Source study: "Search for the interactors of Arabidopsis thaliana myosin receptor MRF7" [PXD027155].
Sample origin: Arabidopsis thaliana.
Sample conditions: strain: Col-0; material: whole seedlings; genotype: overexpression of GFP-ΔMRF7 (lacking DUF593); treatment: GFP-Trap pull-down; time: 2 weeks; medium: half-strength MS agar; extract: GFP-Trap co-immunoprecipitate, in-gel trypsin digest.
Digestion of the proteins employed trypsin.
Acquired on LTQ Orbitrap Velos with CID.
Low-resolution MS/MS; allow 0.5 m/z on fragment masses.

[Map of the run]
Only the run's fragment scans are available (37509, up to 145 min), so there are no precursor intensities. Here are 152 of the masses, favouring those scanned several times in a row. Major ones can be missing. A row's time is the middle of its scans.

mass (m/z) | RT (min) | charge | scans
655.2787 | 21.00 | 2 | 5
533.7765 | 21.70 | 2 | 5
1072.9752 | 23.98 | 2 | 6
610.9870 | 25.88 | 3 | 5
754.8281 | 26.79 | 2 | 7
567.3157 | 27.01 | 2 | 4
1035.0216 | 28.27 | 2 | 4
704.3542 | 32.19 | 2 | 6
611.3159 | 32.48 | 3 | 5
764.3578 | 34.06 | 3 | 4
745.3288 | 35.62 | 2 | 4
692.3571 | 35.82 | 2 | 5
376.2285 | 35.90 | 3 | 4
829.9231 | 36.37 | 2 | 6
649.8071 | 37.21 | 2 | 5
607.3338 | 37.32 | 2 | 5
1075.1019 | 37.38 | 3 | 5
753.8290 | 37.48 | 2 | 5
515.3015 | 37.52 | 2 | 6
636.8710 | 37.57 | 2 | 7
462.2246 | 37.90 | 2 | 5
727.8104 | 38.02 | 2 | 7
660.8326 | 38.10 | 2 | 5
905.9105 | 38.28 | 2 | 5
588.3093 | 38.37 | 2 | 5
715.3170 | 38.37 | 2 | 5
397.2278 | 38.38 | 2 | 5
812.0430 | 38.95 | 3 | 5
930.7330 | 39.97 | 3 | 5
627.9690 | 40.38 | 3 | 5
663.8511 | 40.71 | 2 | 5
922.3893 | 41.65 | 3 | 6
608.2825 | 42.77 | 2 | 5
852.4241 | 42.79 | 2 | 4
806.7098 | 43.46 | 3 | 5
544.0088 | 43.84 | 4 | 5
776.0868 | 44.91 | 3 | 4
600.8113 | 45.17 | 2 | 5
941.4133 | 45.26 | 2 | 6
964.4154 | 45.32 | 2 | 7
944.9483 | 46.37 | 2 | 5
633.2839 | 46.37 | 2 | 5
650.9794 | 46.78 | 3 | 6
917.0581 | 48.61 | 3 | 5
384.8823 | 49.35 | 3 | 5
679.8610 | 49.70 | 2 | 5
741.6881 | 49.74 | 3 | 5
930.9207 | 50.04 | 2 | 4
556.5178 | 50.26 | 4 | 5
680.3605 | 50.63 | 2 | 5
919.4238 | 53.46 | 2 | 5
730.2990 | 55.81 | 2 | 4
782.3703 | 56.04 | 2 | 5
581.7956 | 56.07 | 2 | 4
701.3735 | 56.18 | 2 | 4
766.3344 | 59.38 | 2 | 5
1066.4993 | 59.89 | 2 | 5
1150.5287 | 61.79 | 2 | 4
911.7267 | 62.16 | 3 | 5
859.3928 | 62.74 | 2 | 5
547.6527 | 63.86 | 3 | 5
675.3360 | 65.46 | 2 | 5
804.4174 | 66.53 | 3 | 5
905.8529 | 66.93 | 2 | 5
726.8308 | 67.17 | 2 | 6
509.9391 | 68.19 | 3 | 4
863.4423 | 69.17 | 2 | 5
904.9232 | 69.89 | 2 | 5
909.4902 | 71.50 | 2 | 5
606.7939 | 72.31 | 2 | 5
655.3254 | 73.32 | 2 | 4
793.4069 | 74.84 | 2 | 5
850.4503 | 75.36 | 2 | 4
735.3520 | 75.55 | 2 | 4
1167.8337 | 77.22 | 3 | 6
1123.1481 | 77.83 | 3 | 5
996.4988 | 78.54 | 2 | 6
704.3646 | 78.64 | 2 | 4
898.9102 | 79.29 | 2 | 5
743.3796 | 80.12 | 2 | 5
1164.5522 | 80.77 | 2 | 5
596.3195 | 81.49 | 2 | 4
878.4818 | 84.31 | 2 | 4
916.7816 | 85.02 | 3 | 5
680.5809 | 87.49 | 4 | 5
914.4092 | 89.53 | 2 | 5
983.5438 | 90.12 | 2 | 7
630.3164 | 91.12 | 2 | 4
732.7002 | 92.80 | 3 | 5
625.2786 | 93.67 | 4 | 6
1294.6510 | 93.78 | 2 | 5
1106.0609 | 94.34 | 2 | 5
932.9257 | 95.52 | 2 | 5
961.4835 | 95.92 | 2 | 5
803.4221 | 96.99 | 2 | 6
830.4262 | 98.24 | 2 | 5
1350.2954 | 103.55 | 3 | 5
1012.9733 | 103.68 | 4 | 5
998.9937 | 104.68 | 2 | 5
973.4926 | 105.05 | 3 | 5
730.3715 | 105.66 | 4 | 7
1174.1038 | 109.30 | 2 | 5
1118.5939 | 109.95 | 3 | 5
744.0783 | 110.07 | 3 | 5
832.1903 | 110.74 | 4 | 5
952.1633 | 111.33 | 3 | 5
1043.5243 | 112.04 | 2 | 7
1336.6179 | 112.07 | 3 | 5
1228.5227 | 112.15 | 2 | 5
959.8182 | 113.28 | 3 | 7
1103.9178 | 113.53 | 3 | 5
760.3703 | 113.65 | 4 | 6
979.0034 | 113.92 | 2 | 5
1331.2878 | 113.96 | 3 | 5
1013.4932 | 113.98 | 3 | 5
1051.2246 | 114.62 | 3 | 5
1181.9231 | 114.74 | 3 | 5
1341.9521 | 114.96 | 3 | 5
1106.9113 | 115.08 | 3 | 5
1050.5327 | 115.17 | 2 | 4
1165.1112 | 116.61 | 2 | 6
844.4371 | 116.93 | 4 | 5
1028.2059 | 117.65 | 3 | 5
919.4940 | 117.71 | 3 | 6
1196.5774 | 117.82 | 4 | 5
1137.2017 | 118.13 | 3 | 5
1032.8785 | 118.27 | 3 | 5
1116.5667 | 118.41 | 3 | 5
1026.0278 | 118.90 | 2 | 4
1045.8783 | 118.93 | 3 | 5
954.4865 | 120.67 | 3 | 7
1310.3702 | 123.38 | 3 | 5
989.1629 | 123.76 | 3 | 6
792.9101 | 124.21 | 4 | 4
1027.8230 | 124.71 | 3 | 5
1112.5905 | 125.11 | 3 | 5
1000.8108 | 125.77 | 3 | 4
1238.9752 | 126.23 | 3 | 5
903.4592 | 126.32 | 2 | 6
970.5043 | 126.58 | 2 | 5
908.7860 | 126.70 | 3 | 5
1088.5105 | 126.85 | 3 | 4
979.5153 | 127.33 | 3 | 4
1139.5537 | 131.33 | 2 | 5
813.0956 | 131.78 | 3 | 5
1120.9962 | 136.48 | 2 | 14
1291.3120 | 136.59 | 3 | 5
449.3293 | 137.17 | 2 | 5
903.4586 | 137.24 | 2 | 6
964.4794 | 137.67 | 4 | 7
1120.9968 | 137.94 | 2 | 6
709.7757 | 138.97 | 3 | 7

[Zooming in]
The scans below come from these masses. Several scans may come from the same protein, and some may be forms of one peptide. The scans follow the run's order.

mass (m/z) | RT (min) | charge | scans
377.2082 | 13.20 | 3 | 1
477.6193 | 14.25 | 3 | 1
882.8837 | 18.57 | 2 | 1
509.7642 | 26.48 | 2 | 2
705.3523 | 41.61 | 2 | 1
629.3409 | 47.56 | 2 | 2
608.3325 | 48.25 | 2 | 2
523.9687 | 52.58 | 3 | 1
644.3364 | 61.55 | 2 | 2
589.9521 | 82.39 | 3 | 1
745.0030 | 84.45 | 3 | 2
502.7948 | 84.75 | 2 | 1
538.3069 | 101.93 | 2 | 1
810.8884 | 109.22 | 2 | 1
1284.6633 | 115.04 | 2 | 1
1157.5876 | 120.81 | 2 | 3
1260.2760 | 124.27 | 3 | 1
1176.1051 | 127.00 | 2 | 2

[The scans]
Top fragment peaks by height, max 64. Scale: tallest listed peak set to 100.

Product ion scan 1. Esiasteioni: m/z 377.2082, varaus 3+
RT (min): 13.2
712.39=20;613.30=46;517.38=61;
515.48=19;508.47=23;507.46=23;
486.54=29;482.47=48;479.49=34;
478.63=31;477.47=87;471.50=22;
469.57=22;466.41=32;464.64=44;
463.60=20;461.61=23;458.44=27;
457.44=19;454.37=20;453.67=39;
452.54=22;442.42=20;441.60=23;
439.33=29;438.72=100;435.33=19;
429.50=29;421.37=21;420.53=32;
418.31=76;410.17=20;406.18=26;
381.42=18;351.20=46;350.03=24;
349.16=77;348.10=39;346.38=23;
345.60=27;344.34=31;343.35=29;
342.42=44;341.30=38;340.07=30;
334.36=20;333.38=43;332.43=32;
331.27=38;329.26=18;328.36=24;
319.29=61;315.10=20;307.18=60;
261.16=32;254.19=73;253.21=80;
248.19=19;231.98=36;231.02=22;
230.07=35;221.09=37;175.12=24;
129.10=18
Candidate: RPDPM[+15.9949]VVATK
Confidence: confident, 99%
Protein: Alpha-dioxygenase 1 (DOX1, Q9SGH6)
Fragment matches:
y1-H2O or a1	129.10
y2	248.19
b5++	307.18
y3	319.29
a3	341.30
b3-H2O	351.20
y7++	381.42
b7++	406.18
y4	418.31
y8++	438.72
y5	517.38
b5	613.30
b6	712.39

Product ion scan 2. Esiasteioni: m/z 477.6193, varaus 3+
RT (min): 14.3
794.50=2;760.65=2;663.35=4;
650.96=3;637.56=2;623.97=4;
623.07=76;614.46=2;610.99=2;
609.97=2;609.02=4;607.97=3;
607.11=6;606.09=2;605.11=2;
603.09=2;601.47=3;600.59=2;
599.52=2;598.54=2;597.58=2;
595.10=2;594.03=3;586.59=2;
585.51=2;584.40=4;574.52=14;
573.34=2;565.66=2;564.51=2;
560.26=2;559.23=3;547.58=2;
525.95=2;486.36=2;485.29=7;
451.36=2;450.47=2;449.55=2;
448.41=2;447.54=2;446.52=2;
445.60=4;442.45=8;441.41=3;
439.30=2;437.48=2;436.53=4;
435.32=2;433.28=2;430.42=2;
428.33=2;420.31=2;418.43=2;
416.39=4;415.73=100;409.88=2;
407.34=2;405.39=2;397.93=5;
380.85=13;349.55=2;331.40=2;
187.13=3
Candidate: GEPPKKPLVPSGPK
Confidence: confident, 99%
Protein: Probable glutamyl endopeptidase, chloroplastic (GEP, Q8VZF3)
Fragment matches:
b2	187.13
y8++	397.93
y5	485.29
y5 isotope	486.36
y11++	574.52
y6	584.40
y12++	623.07
y8	794.50

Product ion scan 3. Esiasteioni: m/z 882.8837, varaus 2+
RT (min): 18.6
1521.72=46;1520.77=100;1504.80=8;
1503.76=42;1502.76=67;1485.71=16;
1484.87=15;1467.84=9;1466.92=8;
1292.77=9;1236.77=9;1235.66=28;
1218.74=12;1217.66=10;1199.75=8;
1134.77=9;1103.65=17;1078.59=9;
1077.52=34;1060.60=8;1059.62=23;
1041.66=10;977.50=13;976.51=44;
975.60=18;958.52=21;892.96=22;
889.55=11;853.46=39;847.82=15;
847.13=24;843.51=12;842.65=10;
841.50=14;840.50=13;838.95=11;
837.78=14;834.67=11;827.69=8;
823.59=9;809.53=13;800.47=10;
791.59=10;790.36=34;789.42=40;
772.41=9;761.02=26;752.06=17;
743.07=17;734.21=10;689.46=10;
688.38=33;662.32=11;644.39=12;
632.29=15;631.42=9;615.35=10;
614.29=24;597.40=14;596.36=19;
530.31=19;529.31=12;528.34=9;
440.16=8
Candidate: EGSDSADKVSTGTGGGNPE
Confidence: confident, 99%
Protein: Probable glutamyl endopeptidase, chloroplastic (GEP, Q8VZF3)
Fragment matches:
b6-H2O	529.31
y6	530.31
y7-NH3	614.29
y7-NH3 isotope	615.35
y7	631.42
b7-H2O	644.39
b7	662.32
y8	688.38
y8 isotope	689.46
b17++	761.02
b8-H2O or y9-NH3	772.41
y9	789.42
b18++ or y18-H2O++	809.53
b9	889.55
b10-H2O or y11-NH3	958.52
y11	975.60
b10	976.51
b10 isotope	977.50
b11-H2O	1059.62
b11	1077.52
b11 isotope	1078.59
y12	1103.65
b13-H2O	1217.66
y13	1218.74
b13	1235.66
b13 isotope	1236.77
b14	1292.77
b17-H2O	1502.76
b17-H2O isotope	1503.76
b17	1520.77
b17 isotope	1521.72

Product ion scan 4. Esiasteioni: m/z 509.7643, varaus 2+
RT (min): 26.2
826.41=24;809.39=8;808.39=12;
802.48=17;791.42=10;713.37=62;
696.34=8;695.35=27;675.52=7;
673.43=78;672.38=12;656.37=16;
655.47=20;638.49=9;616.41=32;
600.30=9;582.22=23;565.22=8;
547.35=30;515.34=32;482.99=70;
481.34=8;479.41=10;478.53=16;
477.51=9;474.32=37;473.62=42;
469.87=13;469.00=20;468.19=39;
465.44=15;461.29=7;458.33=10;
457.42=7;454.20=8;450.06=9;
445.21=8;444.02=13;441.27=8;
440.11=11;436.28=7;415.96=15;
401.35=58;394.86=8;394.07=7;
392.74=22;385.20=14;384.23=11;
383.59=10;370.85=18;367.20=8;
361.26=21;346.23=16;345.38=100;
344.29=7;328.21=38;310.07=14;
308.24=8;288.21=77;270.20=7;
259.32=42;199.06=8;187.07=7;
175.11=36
Candidate: ESEGTNLIR
Confidence: confident, 99%
Protein: Transmembrane protein (At5g65250, A0A654GEA5)
Fragment matches:
y1	175.11
b2-H2O	199.06
y2-H2O	270.20
y2	288.21
b3-H2O or y6-H2O++	328.21
b4-H2O	385.20
y3	401.35
y8-H2O++	436.28
y4	515.34
b6-H2O	600.30
y5	616.41
y6	673.43
b7-H2O	713.37
y7	802.48
b8-H2O	826.41

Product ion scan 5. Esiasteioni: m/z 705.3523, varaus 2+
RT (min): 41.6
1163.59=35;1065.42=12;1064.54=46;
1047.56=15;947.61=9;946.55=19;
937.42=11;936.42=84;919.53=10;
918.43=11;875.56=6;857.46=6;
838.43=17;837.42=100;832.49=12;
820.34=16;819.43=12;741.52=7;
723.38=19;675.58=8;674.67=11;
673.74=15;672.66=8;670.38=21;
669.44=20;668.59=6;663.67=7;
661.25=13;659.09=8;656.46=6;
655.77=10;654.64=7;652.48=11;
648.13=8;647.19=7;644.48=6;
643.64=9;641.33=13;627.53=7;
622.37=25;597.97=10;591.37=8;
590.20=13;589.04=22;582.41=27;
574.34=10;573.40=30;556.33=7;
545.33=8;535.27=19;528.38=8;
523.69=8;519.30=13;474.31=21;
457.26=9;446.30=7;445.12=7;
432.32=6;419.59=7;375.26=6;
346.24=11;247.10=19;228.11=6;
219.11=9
Candidate: VFVQVNTSGEDSK
Confidence: confident, 99%
Protein: Pyridoxal phosphate homeostasis protein (At1g11930, Q944L8)
Fragment matches:
a2	219.11
b2	247.10
b3	346.24
b4-NH3	457.26
b4	474.31
y5	535.27
a5	545.33
b5-NH3	556.33
b5	573.40
b5 isotope	574.34
y11++	582.41
y6	622.37
y12++	655.77
b6-H2O	669.44
b6-NH3	670.38
y7	723.38
y8-H2O	819.43
y8-NH3	820.34
y8	837.42
y8 isotope	838.43
b8-H2O	857.46
b8	875.56
y9-H2O	918.43
y9	936.42
y9 isotope	937.42
y10	1064.54
y10 isotope	1065.42
y11	1163.59

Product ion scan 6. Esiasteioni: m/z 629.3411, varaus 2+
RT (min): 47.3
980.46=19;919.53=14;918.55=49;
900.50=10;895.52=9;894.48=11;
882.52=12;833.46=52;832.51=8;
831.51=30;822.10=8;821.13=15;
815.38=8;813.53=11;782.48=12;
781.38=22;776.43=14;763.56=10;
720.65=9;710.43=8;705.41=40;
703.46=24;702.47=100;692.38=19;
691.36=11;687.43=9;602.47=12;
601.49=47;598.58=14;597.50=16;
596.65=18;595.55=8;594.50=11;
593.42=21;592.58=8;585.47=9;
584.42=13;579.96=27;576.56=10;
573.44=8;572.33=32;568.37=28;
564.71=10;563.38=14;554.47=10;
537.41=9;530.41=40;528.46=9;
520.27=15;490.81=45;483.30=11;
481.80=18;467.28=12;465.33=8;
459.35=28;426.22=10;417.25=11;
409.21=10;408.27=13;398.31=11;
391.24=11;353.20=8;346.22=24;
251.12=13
Candidate: EPISETAALAQK
Confidence: confident, 99%
Protein: Transmembrane protein (At5g65250, A0A654GEA5)
Fragment matches:
y3	346.22
y4	459.35
y5	530.41
y6-NH3	584.42
y6	601.49
y6 isotope	602.47
y7	702.47
y7 isotope	703.46
b7-H2O	710.43
b8-H2O	781.38
b8-H2O isotope	782.48
y8-H2O	813.53
y8	831.51
y8 isotope	832.51
b9-H2O	894.48
y9-H2O	900.50
y9	918.55
y9 isotope	919.53

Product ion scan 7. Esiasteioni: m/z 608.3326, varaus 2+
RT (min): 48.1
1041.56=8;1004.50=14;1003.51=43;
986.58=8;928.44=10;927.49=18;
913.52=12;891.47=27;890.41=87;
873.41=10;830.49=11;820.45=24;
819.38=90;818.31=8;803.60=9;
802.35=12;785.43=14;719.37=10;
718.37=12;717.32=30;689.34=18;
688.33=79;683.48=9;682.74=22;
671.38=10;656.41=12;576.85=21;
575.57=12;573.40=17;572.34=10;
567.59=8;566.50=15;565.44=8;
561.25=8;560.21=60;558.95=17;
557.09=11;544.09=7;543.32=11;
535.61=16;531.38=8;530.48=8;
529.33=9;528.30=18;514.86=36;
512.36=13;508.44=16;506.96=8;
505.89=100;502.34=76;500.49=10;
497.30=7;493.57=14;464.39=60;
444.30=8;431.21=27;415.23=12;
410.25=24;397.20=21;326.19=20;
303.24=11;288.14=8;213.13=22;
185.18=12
Candidate: VLLAMQEQQR
Confidence: confident, 99%
Protein: Transmembrane protein (At5g65250, A0A654GEA5)
Fragment matches:
a2	185.18
b2	213.13
y2	303.24
b3	326.19
b4	397.20
y6++	410.25
y3	431.21
y8++	502.34
b5	528.30
y9++	558.95
y4	560.21
y4 isotope	561.25
b6	656.41
y5	688.33
y5 isotope	689.34
b7	785.43
y6-NH3	802.35
y6	819.38
y6 isotope	820.45
y7-NH3	873.41
y7	890.41
y7 isotope	891.47
b8	913.52
y8-NH3	986.58
y8	1003.51
y8 isotope	1004.50
b9	1041.56

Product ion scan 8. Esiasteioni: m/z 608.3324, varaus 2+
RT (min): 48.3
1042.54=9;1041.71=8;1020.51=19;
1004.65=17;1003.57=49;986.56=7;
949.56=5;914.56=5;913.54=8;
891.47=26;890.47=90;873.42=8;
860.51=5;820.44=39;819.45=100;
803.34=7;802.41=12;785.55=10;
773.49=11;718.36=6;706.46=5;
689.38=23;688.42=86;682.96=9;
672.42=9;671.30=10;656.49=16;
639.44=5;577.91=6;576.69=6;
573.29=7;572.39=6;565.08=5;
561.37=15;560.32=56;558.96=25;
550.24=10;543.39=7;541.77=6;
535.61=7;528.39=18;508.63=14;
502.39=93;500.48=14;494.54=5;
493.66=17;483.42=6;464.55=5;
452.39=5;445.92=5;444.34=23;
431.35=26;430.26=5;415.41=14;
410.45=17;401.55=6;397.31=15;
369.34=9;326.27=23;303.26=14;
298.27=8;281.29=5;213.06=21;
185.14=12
Same precursor as scan 7 and at about the same time. Shared peaks include scan 7's y4, y5, y6, y6++, y7, y8, y8++ and y9++.
Candidate: VLLAMQEQQR
Confidence: confident, 99%
Protein: Transmembrane protein (At5g65250, A0A654GEA5)
Fragment matches:
a2	185.14
a3	298.27
y2	303.26
b3	326.27
a4	369.34
b4	397.31
y6++	410.45
y3	431.35
y7++	445.92
y8++	502.39
b5	528.39
y4-NH3	543.39
y9++	558.96
y4	560.32
y4 isotope	561.37
b6-NH3	639.44
b6	656.49
y5	688.42
y5 isotope	689.38
b7	785.55
y6-NH3	802.41
y6-NH3 isotope	803.34
y6	819.45
y6 isotope	820.44
y7-NH3	873.42
y7	890.47
y7 isotope	891.47
b8	913.54
b8 isotope	914.56
y8-NH3	986.56
y8	1003.57
y8 isotope	1004.65
b9	1041.71

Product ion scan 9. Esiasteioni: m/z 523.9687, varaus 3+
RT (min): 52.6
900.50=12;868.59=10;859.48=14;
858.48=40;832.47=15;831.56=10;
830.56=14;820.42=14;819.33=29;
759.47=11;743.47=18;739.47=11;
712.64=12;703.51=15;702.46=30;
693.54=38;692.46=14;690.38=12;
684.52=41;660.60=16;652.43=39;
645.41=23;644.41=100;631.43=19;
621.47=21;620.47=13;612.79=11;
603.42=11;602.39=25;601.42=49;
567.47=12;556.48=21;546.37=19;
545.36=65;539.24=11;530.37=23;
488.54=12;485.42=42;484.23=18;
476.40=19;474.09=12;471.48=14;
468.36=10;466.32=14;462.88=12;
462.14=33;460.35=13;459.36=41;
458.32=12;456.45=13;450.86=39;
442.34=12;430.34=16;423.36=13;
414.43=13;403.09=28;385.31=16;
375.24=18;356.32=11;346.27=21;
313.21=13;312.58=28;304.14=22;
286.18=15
Compared with scan 6, this peptide measures about 312.22 Da heavier. Recurring here: that scan's y3, y4, y5, y6 and y7.
Candidate: ALKEPISETAALAQK
Confidence: confident, 99%
Protein: Transmembrane protein (At5g65250, A0A654GEA5)
Fragment matches:
b3	313.21
y3	346.27
b4	442.34
y4	459.36
y4 isotope	460.35
b9++	485.42
y5	530.37
y6	601.42
y6 isotope	602.39
b6	652.43
y13++	693.54
y7	702.46
y7 isotope	703.51
b14++	712.64
b7	739.47
b8	868.59

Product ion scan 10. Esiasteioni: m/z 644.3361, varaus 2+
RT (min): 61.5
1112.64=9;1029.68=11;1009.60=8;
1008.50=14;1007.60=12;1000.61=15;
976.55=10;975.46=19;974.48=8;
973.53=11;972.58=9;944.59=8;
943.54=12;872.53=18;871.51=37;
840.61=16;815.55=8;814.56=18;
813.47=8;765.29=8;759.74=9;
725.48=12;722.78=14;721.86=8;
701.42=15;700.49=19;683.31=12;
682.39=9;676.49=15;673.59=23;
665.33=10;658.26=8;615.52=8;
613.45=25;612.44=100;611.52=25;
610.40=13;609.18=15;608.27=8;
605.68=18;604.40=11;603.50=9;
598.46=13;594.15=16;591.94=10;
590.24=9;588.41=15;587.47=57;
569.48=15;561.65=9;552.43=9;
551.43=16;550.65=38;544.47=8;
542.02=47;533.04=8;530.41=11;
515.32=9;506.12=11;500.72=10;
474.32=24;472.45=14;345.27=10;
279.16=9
Candidate: GEAGTGN[+0.9840]IIEAVR
Confidence: tentative, 60%
Protein: Pyridoxal 5'-phosphate synthase subunit PDX1.3 (PDX13, Q8L940), if the peptide is right
Fragment matches:
y3	345.27
y4	474.32
y5-H2O	569.48
y5	587.47
b8-H2O	683.31
y6	700.49
b9	814.56
b10	943.54
b10 isotope	944.59
y9	973.53
y9 isotope	974.48

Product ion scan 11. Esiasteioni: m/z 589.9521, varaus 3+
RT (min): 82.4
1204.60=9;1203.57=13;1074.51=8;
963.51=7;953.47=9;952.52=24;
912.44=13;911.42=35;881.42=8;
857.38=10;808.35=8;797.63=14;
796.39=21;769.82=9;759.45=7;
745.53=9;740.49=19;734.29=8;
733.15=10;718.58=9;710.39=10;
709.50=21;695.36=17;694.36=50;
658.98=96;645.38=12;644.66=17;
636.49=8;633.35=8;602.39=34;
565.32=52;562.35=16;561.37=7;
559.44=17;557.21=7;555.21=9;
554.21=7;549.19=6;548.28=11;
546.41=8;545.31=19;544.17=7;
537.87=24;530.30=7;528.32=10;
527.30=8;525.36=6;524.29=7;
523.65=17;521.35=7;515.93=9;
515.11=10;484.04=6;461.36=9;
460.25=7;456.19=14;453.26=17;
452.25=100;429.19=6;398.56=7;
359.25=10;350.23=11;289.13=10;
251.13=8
Candidate: IHVPEGYDYELYNR
Confidence: confident, 99%
Protein: UDP-arabinopyranose mutase 2 (RGP2, Q9LFW1)
Fragment matches:
b2	251.13
y2	289.13
b3	350.23
y3	452.25
y3 isotope	453.26
b8++	456.19
b9++	537.87
y4-NH3 or a5	548.28
y8-H2O++	559.44
y4	565.32
b10++	602.39
b6	633.35
b11++	658.98
y5	694.36
y5 isotope	695.36
b12++	740.49
y12++	759.45
b7	796.39
y6	857.38
b8	911.42
b8 isotope	912.44
b9	1074.51
b10	1203.57
b10 isotope	1204.60

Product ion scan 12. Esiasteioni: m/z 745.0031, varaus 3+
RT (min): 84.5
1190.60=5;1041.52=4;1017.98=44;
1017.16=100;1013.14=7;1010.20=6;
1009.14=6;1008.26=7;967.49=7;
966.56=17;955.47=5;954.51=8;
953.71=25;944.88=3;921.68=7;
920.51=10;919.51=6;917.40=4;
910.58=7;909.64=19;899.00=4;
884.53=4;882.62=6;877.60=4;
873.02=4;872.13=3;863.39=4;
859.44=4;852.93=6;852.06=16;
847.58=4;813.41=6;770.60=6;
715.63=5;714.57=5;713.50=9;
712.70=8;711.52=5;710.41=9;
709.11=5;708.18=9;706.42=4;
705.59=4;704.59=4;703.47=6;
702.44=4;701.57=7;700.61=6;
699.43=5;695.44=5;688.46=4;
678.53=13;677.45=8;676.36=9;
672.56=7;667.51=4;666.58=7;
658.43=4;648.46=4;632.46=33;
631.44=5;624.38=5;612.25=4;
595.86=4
Candidate: TVTNDYDYC[+57.0215]FSENGLVAHK
Confidence: confident, 99%
Protein: Phosphomannomutase (PMM, O80840)
Fragment matches:
y6	624.38
b6-H2O	676.36
y17+++	678.53
y14++	852.06
y15++	909.64
y16++ or b17-H2O++	966.56
y17++	1017.16

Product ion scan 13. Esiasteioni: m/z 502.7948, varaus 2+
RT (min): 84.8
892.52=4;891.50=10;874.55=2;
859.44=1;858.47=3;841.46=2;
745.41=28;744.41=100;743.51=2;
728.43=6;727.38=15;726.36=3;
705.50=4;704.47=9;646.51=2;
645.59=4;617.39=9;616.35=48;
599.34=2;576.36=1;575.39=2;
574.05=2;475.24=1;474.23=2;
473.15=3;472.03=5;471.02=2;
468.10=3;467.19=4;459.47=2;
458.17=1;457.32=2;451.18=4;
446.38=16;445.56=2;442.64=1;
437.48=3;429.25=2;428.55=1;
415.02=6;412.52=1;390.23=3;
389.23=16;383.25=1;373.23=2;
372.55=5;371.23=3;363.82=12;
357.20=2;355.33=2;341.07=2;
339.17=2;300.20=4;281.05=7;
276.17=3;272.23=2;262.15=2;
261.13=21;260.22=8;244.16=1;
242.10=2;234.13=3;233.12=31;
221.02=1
Candidate: LFQLNELK
Confidence: confident, 99%
Protein: D-glycerate 3-kinase, chloroplastic (GLYK, Q944I4)
Fragment matches:
a2	233.12
y2	260.22
b2	261.13
y6-H2O++	363.82
b3 or y3	389.23
y7++	446.38
y5	616.35
y5 isotope	617.39
y6-H2O	726.36
b6-H2O or y6-NH3	727.38
y6	744.41
b6	745.41
b7-NH3	841.46
b7	858.47
b7 isotope	859.44
y7	891.50
y7 isotope	892.52

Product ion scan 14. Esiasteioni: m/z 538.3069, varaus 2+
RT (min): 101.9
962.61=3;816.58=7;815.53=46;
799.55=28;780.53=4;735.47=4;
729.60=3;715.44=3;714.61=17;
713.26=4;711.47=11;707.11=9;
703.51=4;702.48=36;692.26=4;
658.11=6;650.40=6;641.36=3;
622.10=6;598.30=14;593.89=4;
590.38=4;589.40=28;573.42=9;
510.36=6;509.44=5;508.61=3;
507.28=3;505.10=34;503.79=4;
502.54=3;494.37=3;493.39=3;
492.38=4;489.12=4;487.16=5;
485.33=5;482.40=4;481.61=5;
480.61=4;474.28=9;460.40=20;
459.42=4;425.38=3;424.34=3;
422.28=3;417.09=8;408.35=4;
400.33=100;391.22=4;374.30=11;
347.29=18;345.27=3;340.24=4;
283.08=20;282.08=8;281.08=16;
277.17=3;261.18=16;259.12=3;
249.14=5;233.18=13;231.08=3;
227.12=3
Candidate: EFPELLSIK
Confidence: fairly confident, 90%
Competing matches: LFRGDIAQR (doubtful, 5%)
Fragment matches, taking the likeliest candidate:
a2	249.14
b2-H2O	259.12
b2	277.17
y3	347.29
b3	374.30
y7++	400.33
y4	460.40
b4-H2O	485.33
y5	573.42
b5-H2O	598.30
y6	702.48
y6 isotope	703.51
b6-H2O	711.47
y7	799.55

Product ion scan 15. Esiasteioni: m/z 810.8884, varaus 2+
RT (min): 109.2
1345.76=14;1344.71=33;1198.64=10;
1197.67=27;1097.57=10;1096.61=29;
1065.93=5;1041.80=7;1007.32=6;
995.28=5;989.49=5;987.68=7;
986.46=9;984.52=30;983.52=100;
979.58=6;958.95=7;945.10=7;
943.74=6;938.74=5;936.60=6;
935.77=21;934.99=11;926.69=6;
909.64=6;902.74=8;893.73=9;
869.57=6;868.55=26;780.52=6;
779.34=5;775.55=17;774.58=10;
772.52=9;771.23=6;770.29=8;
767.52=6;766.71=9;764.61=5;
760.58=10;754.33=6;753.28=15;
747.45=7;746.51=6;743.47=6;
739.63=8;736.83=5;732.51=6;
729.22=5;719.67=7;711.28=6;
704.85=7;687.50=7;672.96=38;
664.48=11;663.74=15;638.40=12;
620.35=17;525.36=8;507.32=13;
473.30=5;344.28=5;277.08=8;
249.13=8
Candidate: YIFTIDDDC[+71.0371]FVAK
Confidence: tentative, 60%
Protein: UDP-arabinopyranose mutase 2 (RGP2, Q9LFW1) (or a close relative), if the peptide is right
Fragment matches:
b4-H2O	507.32
b4	525.36
b5-H2O or y5-H2O	620.35
y5 or b5	638.40
y11++	672.96
y6 or b6	753.28
y7 or b7	868.55
y8	983.52
y8 isotope	984.52
y9	1096.61
y9 isotope	1097.57
y10	1197.67
y10 isotope	1198.64
y11	1344.71
y11 isotope	1345.76

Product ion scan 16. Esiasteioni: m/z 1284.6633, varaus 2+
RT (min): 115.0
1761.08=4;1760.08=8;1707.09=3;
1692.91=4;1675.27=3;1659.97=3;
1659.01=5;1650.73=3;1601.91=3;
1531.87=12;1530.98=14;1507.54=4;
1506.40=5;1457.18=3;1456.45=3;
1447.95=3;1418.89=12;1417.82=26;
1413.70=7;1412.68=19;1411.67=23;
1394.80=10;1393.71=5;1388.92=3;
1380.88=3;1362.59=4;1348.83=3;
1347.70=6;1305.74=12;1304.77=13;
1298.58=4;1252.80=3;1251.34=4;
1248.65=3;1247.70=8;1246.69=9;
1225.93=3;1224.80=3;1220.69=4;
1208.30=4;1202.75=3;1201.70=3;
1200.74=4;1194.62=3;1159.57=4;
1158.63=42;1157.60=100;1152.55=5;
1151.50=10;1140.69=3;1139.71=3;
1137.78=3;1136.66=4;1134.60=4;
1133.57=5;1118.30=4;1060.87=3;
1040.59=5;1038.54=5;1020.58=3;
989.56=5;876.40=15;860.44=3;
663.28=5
Candidate: LYQM[+15.9949]QETGALLFPAINVNDSVTK
Confidence: confident, 99%
Protein: Adenosylhomocysteinase 2 (SAHH2, Q9LK36)
Fragment matches:
y8	876.40
y9	989.56
b9-H2O	1020.58
b9	1038.54
b10-H2O	1133.57
y11-H2O	1139.71
y11-NH3	1140.69
b10	1151.50
b10 isotope	1152.55
y11	1157.60
y11 isotope	1158.63
b11-H2O	1246.69
y12	1304.77
y12 isotope	1305.74
b12-H2O	1393.71
b12-NH3	1394.80
b12	1411.67
b12 isotope	1412.68
y13	1417.82
y13 isotope	1418.89
y14	1530.98
y14 isotope	1531.87
y15	1601.91
y16	1659.01
y16 isotope	1659.97
b15	1692.91
y17	1760.08
y17 isotope	1761.08

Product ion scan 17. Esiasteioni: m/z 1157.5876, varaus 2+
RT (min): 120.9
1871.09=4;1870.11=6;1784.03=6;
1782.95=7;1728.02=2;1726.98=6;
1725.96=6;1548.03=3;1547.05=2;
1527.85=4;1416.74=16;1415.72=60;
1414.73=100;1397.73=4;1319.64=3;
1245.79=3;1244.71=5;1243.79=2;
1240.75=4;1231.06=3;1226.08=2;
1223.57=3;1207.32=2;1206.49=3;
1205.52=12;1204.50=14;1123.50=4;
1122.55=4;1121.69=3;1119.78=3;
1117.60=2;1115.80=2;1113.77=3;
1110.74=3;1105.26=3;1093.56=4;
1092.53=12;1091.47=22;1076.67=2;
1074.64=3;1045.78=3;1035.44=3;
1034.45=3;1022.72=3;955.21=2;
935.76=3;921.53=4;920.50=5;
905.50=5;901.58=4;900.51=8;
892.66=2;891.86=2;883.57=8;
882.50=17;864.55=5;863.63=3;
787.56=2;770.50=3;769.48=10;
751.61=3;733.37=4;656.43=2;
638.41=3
Candidate: FAILSGPTIPIIGEGDEEANDR
Confidence: fairly confident, 90%
Protein: Probable glutamyl endopeptidase, chloroplastic (GEP, Q8VZF3)
Fragment matches:
y6	733.37
b8-H2O	769.48
b8-H2O isotope	770.50
b8	787.56
y16++	863.63
b9-H2O	882.50
b9-H2O isotope	883.57
b9	900.51
b9 isotope	901.58
y8	905.50
y9	1034.45
y9 isotope	1035.44
y10	1091.47
y10 isotope	1092.53
b11	1110.74
y11	1204.50
y11 isotope	1205.52
y13-NH3	1397.73
y13	1414.73
y13 isotope	1415.72
y14	1527.85
y16	1725.96
y16 isotope	1726.98
y17	1782.95
y17 isotope	1784.03
y18	1870.11
y18 isotope	1871.09

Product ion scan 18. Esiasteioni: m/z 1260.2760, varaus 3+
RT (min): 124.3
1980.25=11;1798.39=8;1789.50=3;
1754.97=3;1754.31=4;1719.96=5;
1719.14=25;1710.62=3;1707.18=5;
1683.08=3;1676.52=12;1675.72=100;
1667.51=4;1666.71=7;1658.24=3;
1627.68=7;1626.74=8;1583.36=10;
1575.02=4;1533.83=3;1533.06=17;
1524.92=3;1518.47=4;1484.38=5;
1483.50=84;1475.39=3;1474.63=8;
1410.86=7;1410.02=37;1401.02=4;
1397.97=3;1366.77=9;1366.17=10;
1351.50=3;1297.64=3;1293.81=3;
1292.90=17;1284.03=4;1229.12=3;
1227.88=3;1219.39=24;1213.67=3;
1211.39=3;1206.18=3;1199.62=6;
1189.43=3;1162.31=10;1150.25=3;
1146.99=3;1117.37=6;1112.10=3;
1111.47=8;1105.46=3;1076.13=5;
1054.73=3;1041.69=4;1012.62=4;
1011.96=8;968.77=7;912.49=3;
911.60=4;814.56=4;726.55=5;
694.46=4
Candidate: LASASPSTVFSFFNTAQSNSSLFSSGDEADRPANIR
Confidence: confident, 99%
Protein: Flavonol 3-O-glucosyltransferase (UGT78D2, Q9LFJ8)
Fragment matches:
y13++	694.46
y6	726.55
b9	814.56
y19++	1011.96
y9	1041.69
y20++	1076.13
y21++ or y31-H2O+++	1111.47
y22++	1162.31
y11	1213.67
y23++	1219.39
y24++	1292.90
y25++	1366.17
y26++	1410.02
y27++	1483.50
y28++	1533.06
y29++	1583.36
y30++	1626.74
y31++	1675.72
y32++	1719.14
y33++	1754.31

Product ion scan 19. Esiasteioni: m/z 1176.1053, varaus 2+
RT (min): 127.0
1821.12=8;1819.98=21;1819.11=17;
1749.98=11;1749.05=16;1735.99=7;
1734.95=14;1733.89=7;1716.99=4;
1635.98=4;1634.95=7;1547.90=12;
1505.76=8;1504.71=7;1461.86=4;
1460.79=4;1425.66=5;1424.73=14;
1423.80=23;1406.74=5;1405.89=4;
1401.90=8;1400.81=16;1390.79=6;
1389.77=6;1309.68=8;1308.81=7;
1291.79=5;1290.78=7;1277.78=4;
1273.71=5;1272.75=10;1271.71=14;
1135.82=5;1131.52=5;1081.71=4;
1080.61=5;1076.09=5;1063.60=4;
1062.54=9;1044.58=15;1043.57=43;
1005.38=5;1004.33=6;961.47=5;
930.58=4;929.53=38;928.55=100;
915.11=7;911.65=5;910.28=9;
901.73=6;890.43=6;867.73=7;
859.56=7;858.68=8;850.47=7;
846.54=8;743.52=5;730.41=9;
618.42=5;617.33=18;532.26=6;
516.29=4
Candidate: ATAVFINSFEDLDPTLTNNLR
Confidence: confident, 99%
Protein: Flavonol 3-O-glucosyltransferase (UGT78D2, Q9LFJ8)
Fragment matches:
y4	516.29
y5	617.33
y5 isotope	618.42
y6	730.41
y8-NH3	911.65
y8	928.55
y8 isotope	929.53
y9	1043.57
y9 isotope	1044.58
b10-H2O	1062.54
b10	1080.61
b10 isotope	1081.71
y11	1271.71
y11 isotope	1272.75
b12-H2O	1290.78
b12	1308.81
y12	1400.81
y12 isotope	1401.90
b13-H2O	1405.89
b13-NH3	1406.74
b13	1423.80
b13 isotope	1424.73
y13	1547.90
y14	1634.95
y14 isotope	1635.98
b16-H2O	1716.99
b16	1734.95
b16 isotope	1735.99
y15	1749.05
y15 isotope	1749.98
b17-NH3	1819.11
b17-NH3 isotope	1819.98

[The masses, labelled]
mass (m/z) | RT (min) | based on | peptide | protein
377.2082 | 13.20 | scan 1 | RPDPM[+15.9949]VVATK | DOX1
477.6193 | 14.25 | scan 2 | GEPPKKPLVPSGPK | GEP
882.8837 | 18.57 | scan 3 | EGSDSADKVSTGTGGGNPE | GEP
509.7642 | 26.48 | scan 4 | ESEGTNLIR | Transmembrane protein (A0A654GEA5)
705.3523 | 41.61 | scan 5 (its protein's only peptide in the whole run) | VFVQVNTSGEDSK | Pyridoxal phosphate homeostasis protein (Q944L8) (rests on one peptide)
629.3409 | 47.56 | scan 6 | EPISETAALAQK | Transmembrane protein (A0A654GEA5)
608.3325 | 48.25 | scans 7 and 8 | VLLAMQEQQR | Transmembrane protein (A0A654GEA5)
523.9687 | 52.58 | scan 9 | ALKEPISETAALAQK | Transmembrane protein (A0A654GEA5)
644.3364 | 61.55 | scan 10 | GEAGTGN[+0.9840]IIEAVR (uncertain) | PDX13, if the peptide is right
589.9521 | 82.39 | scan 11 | IHVPEGYDYELYNR | RGP2
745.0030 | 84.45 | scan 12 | TVTNDYDYC[+57.0215]FSENGLVAHK | PMM
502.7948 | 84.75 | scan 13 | LFQLNELK | GLYK
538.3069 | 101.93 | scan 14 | EFPELLSIK | -
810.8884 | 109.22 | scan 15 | YIFTIDDDC[+71.0371]FVAK (uncertain) | RGP2 (or a close relative), if the peptide is right
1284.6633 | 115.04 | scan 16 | LYQM[+15.9949]QETGALLFPAINVNDSVTK | SAHH2
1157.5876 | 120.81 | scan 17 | FAILSGPTIPIIGEGDEEANDR | GEP
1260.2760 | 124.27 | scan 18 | LASASPSTVFSFFNTAQSNSSLFSSGDEADRPANIR | UGT78D2
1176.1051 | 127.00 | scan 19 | ATAVFINSFEDLDPTLTNNLR | UGT78D2

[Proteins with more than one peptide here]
- Scans 2, 3 and 17: 3 peptides of Probable glutamyl endopeptidase, chloroplastic (GEP, Q8VZF3). These scans cover residues 281-294, 726-747 and 927-945 of its 960 residues.
- Scans 4, 6, 7, 8 and 9: 4 peptides of Transmembrane protein (At5g65250, A0A654GEA5). These scans cover residues 162-170, 206-220 and 245-254 of its 300 residues.
- Scans 18 and 19: 2 peptides of Flavonol 3-O-glucosyltransferase (UGT78D2, Q9LFJ8). These scans cover residues 34-69 and 218-238 of its 460 residues.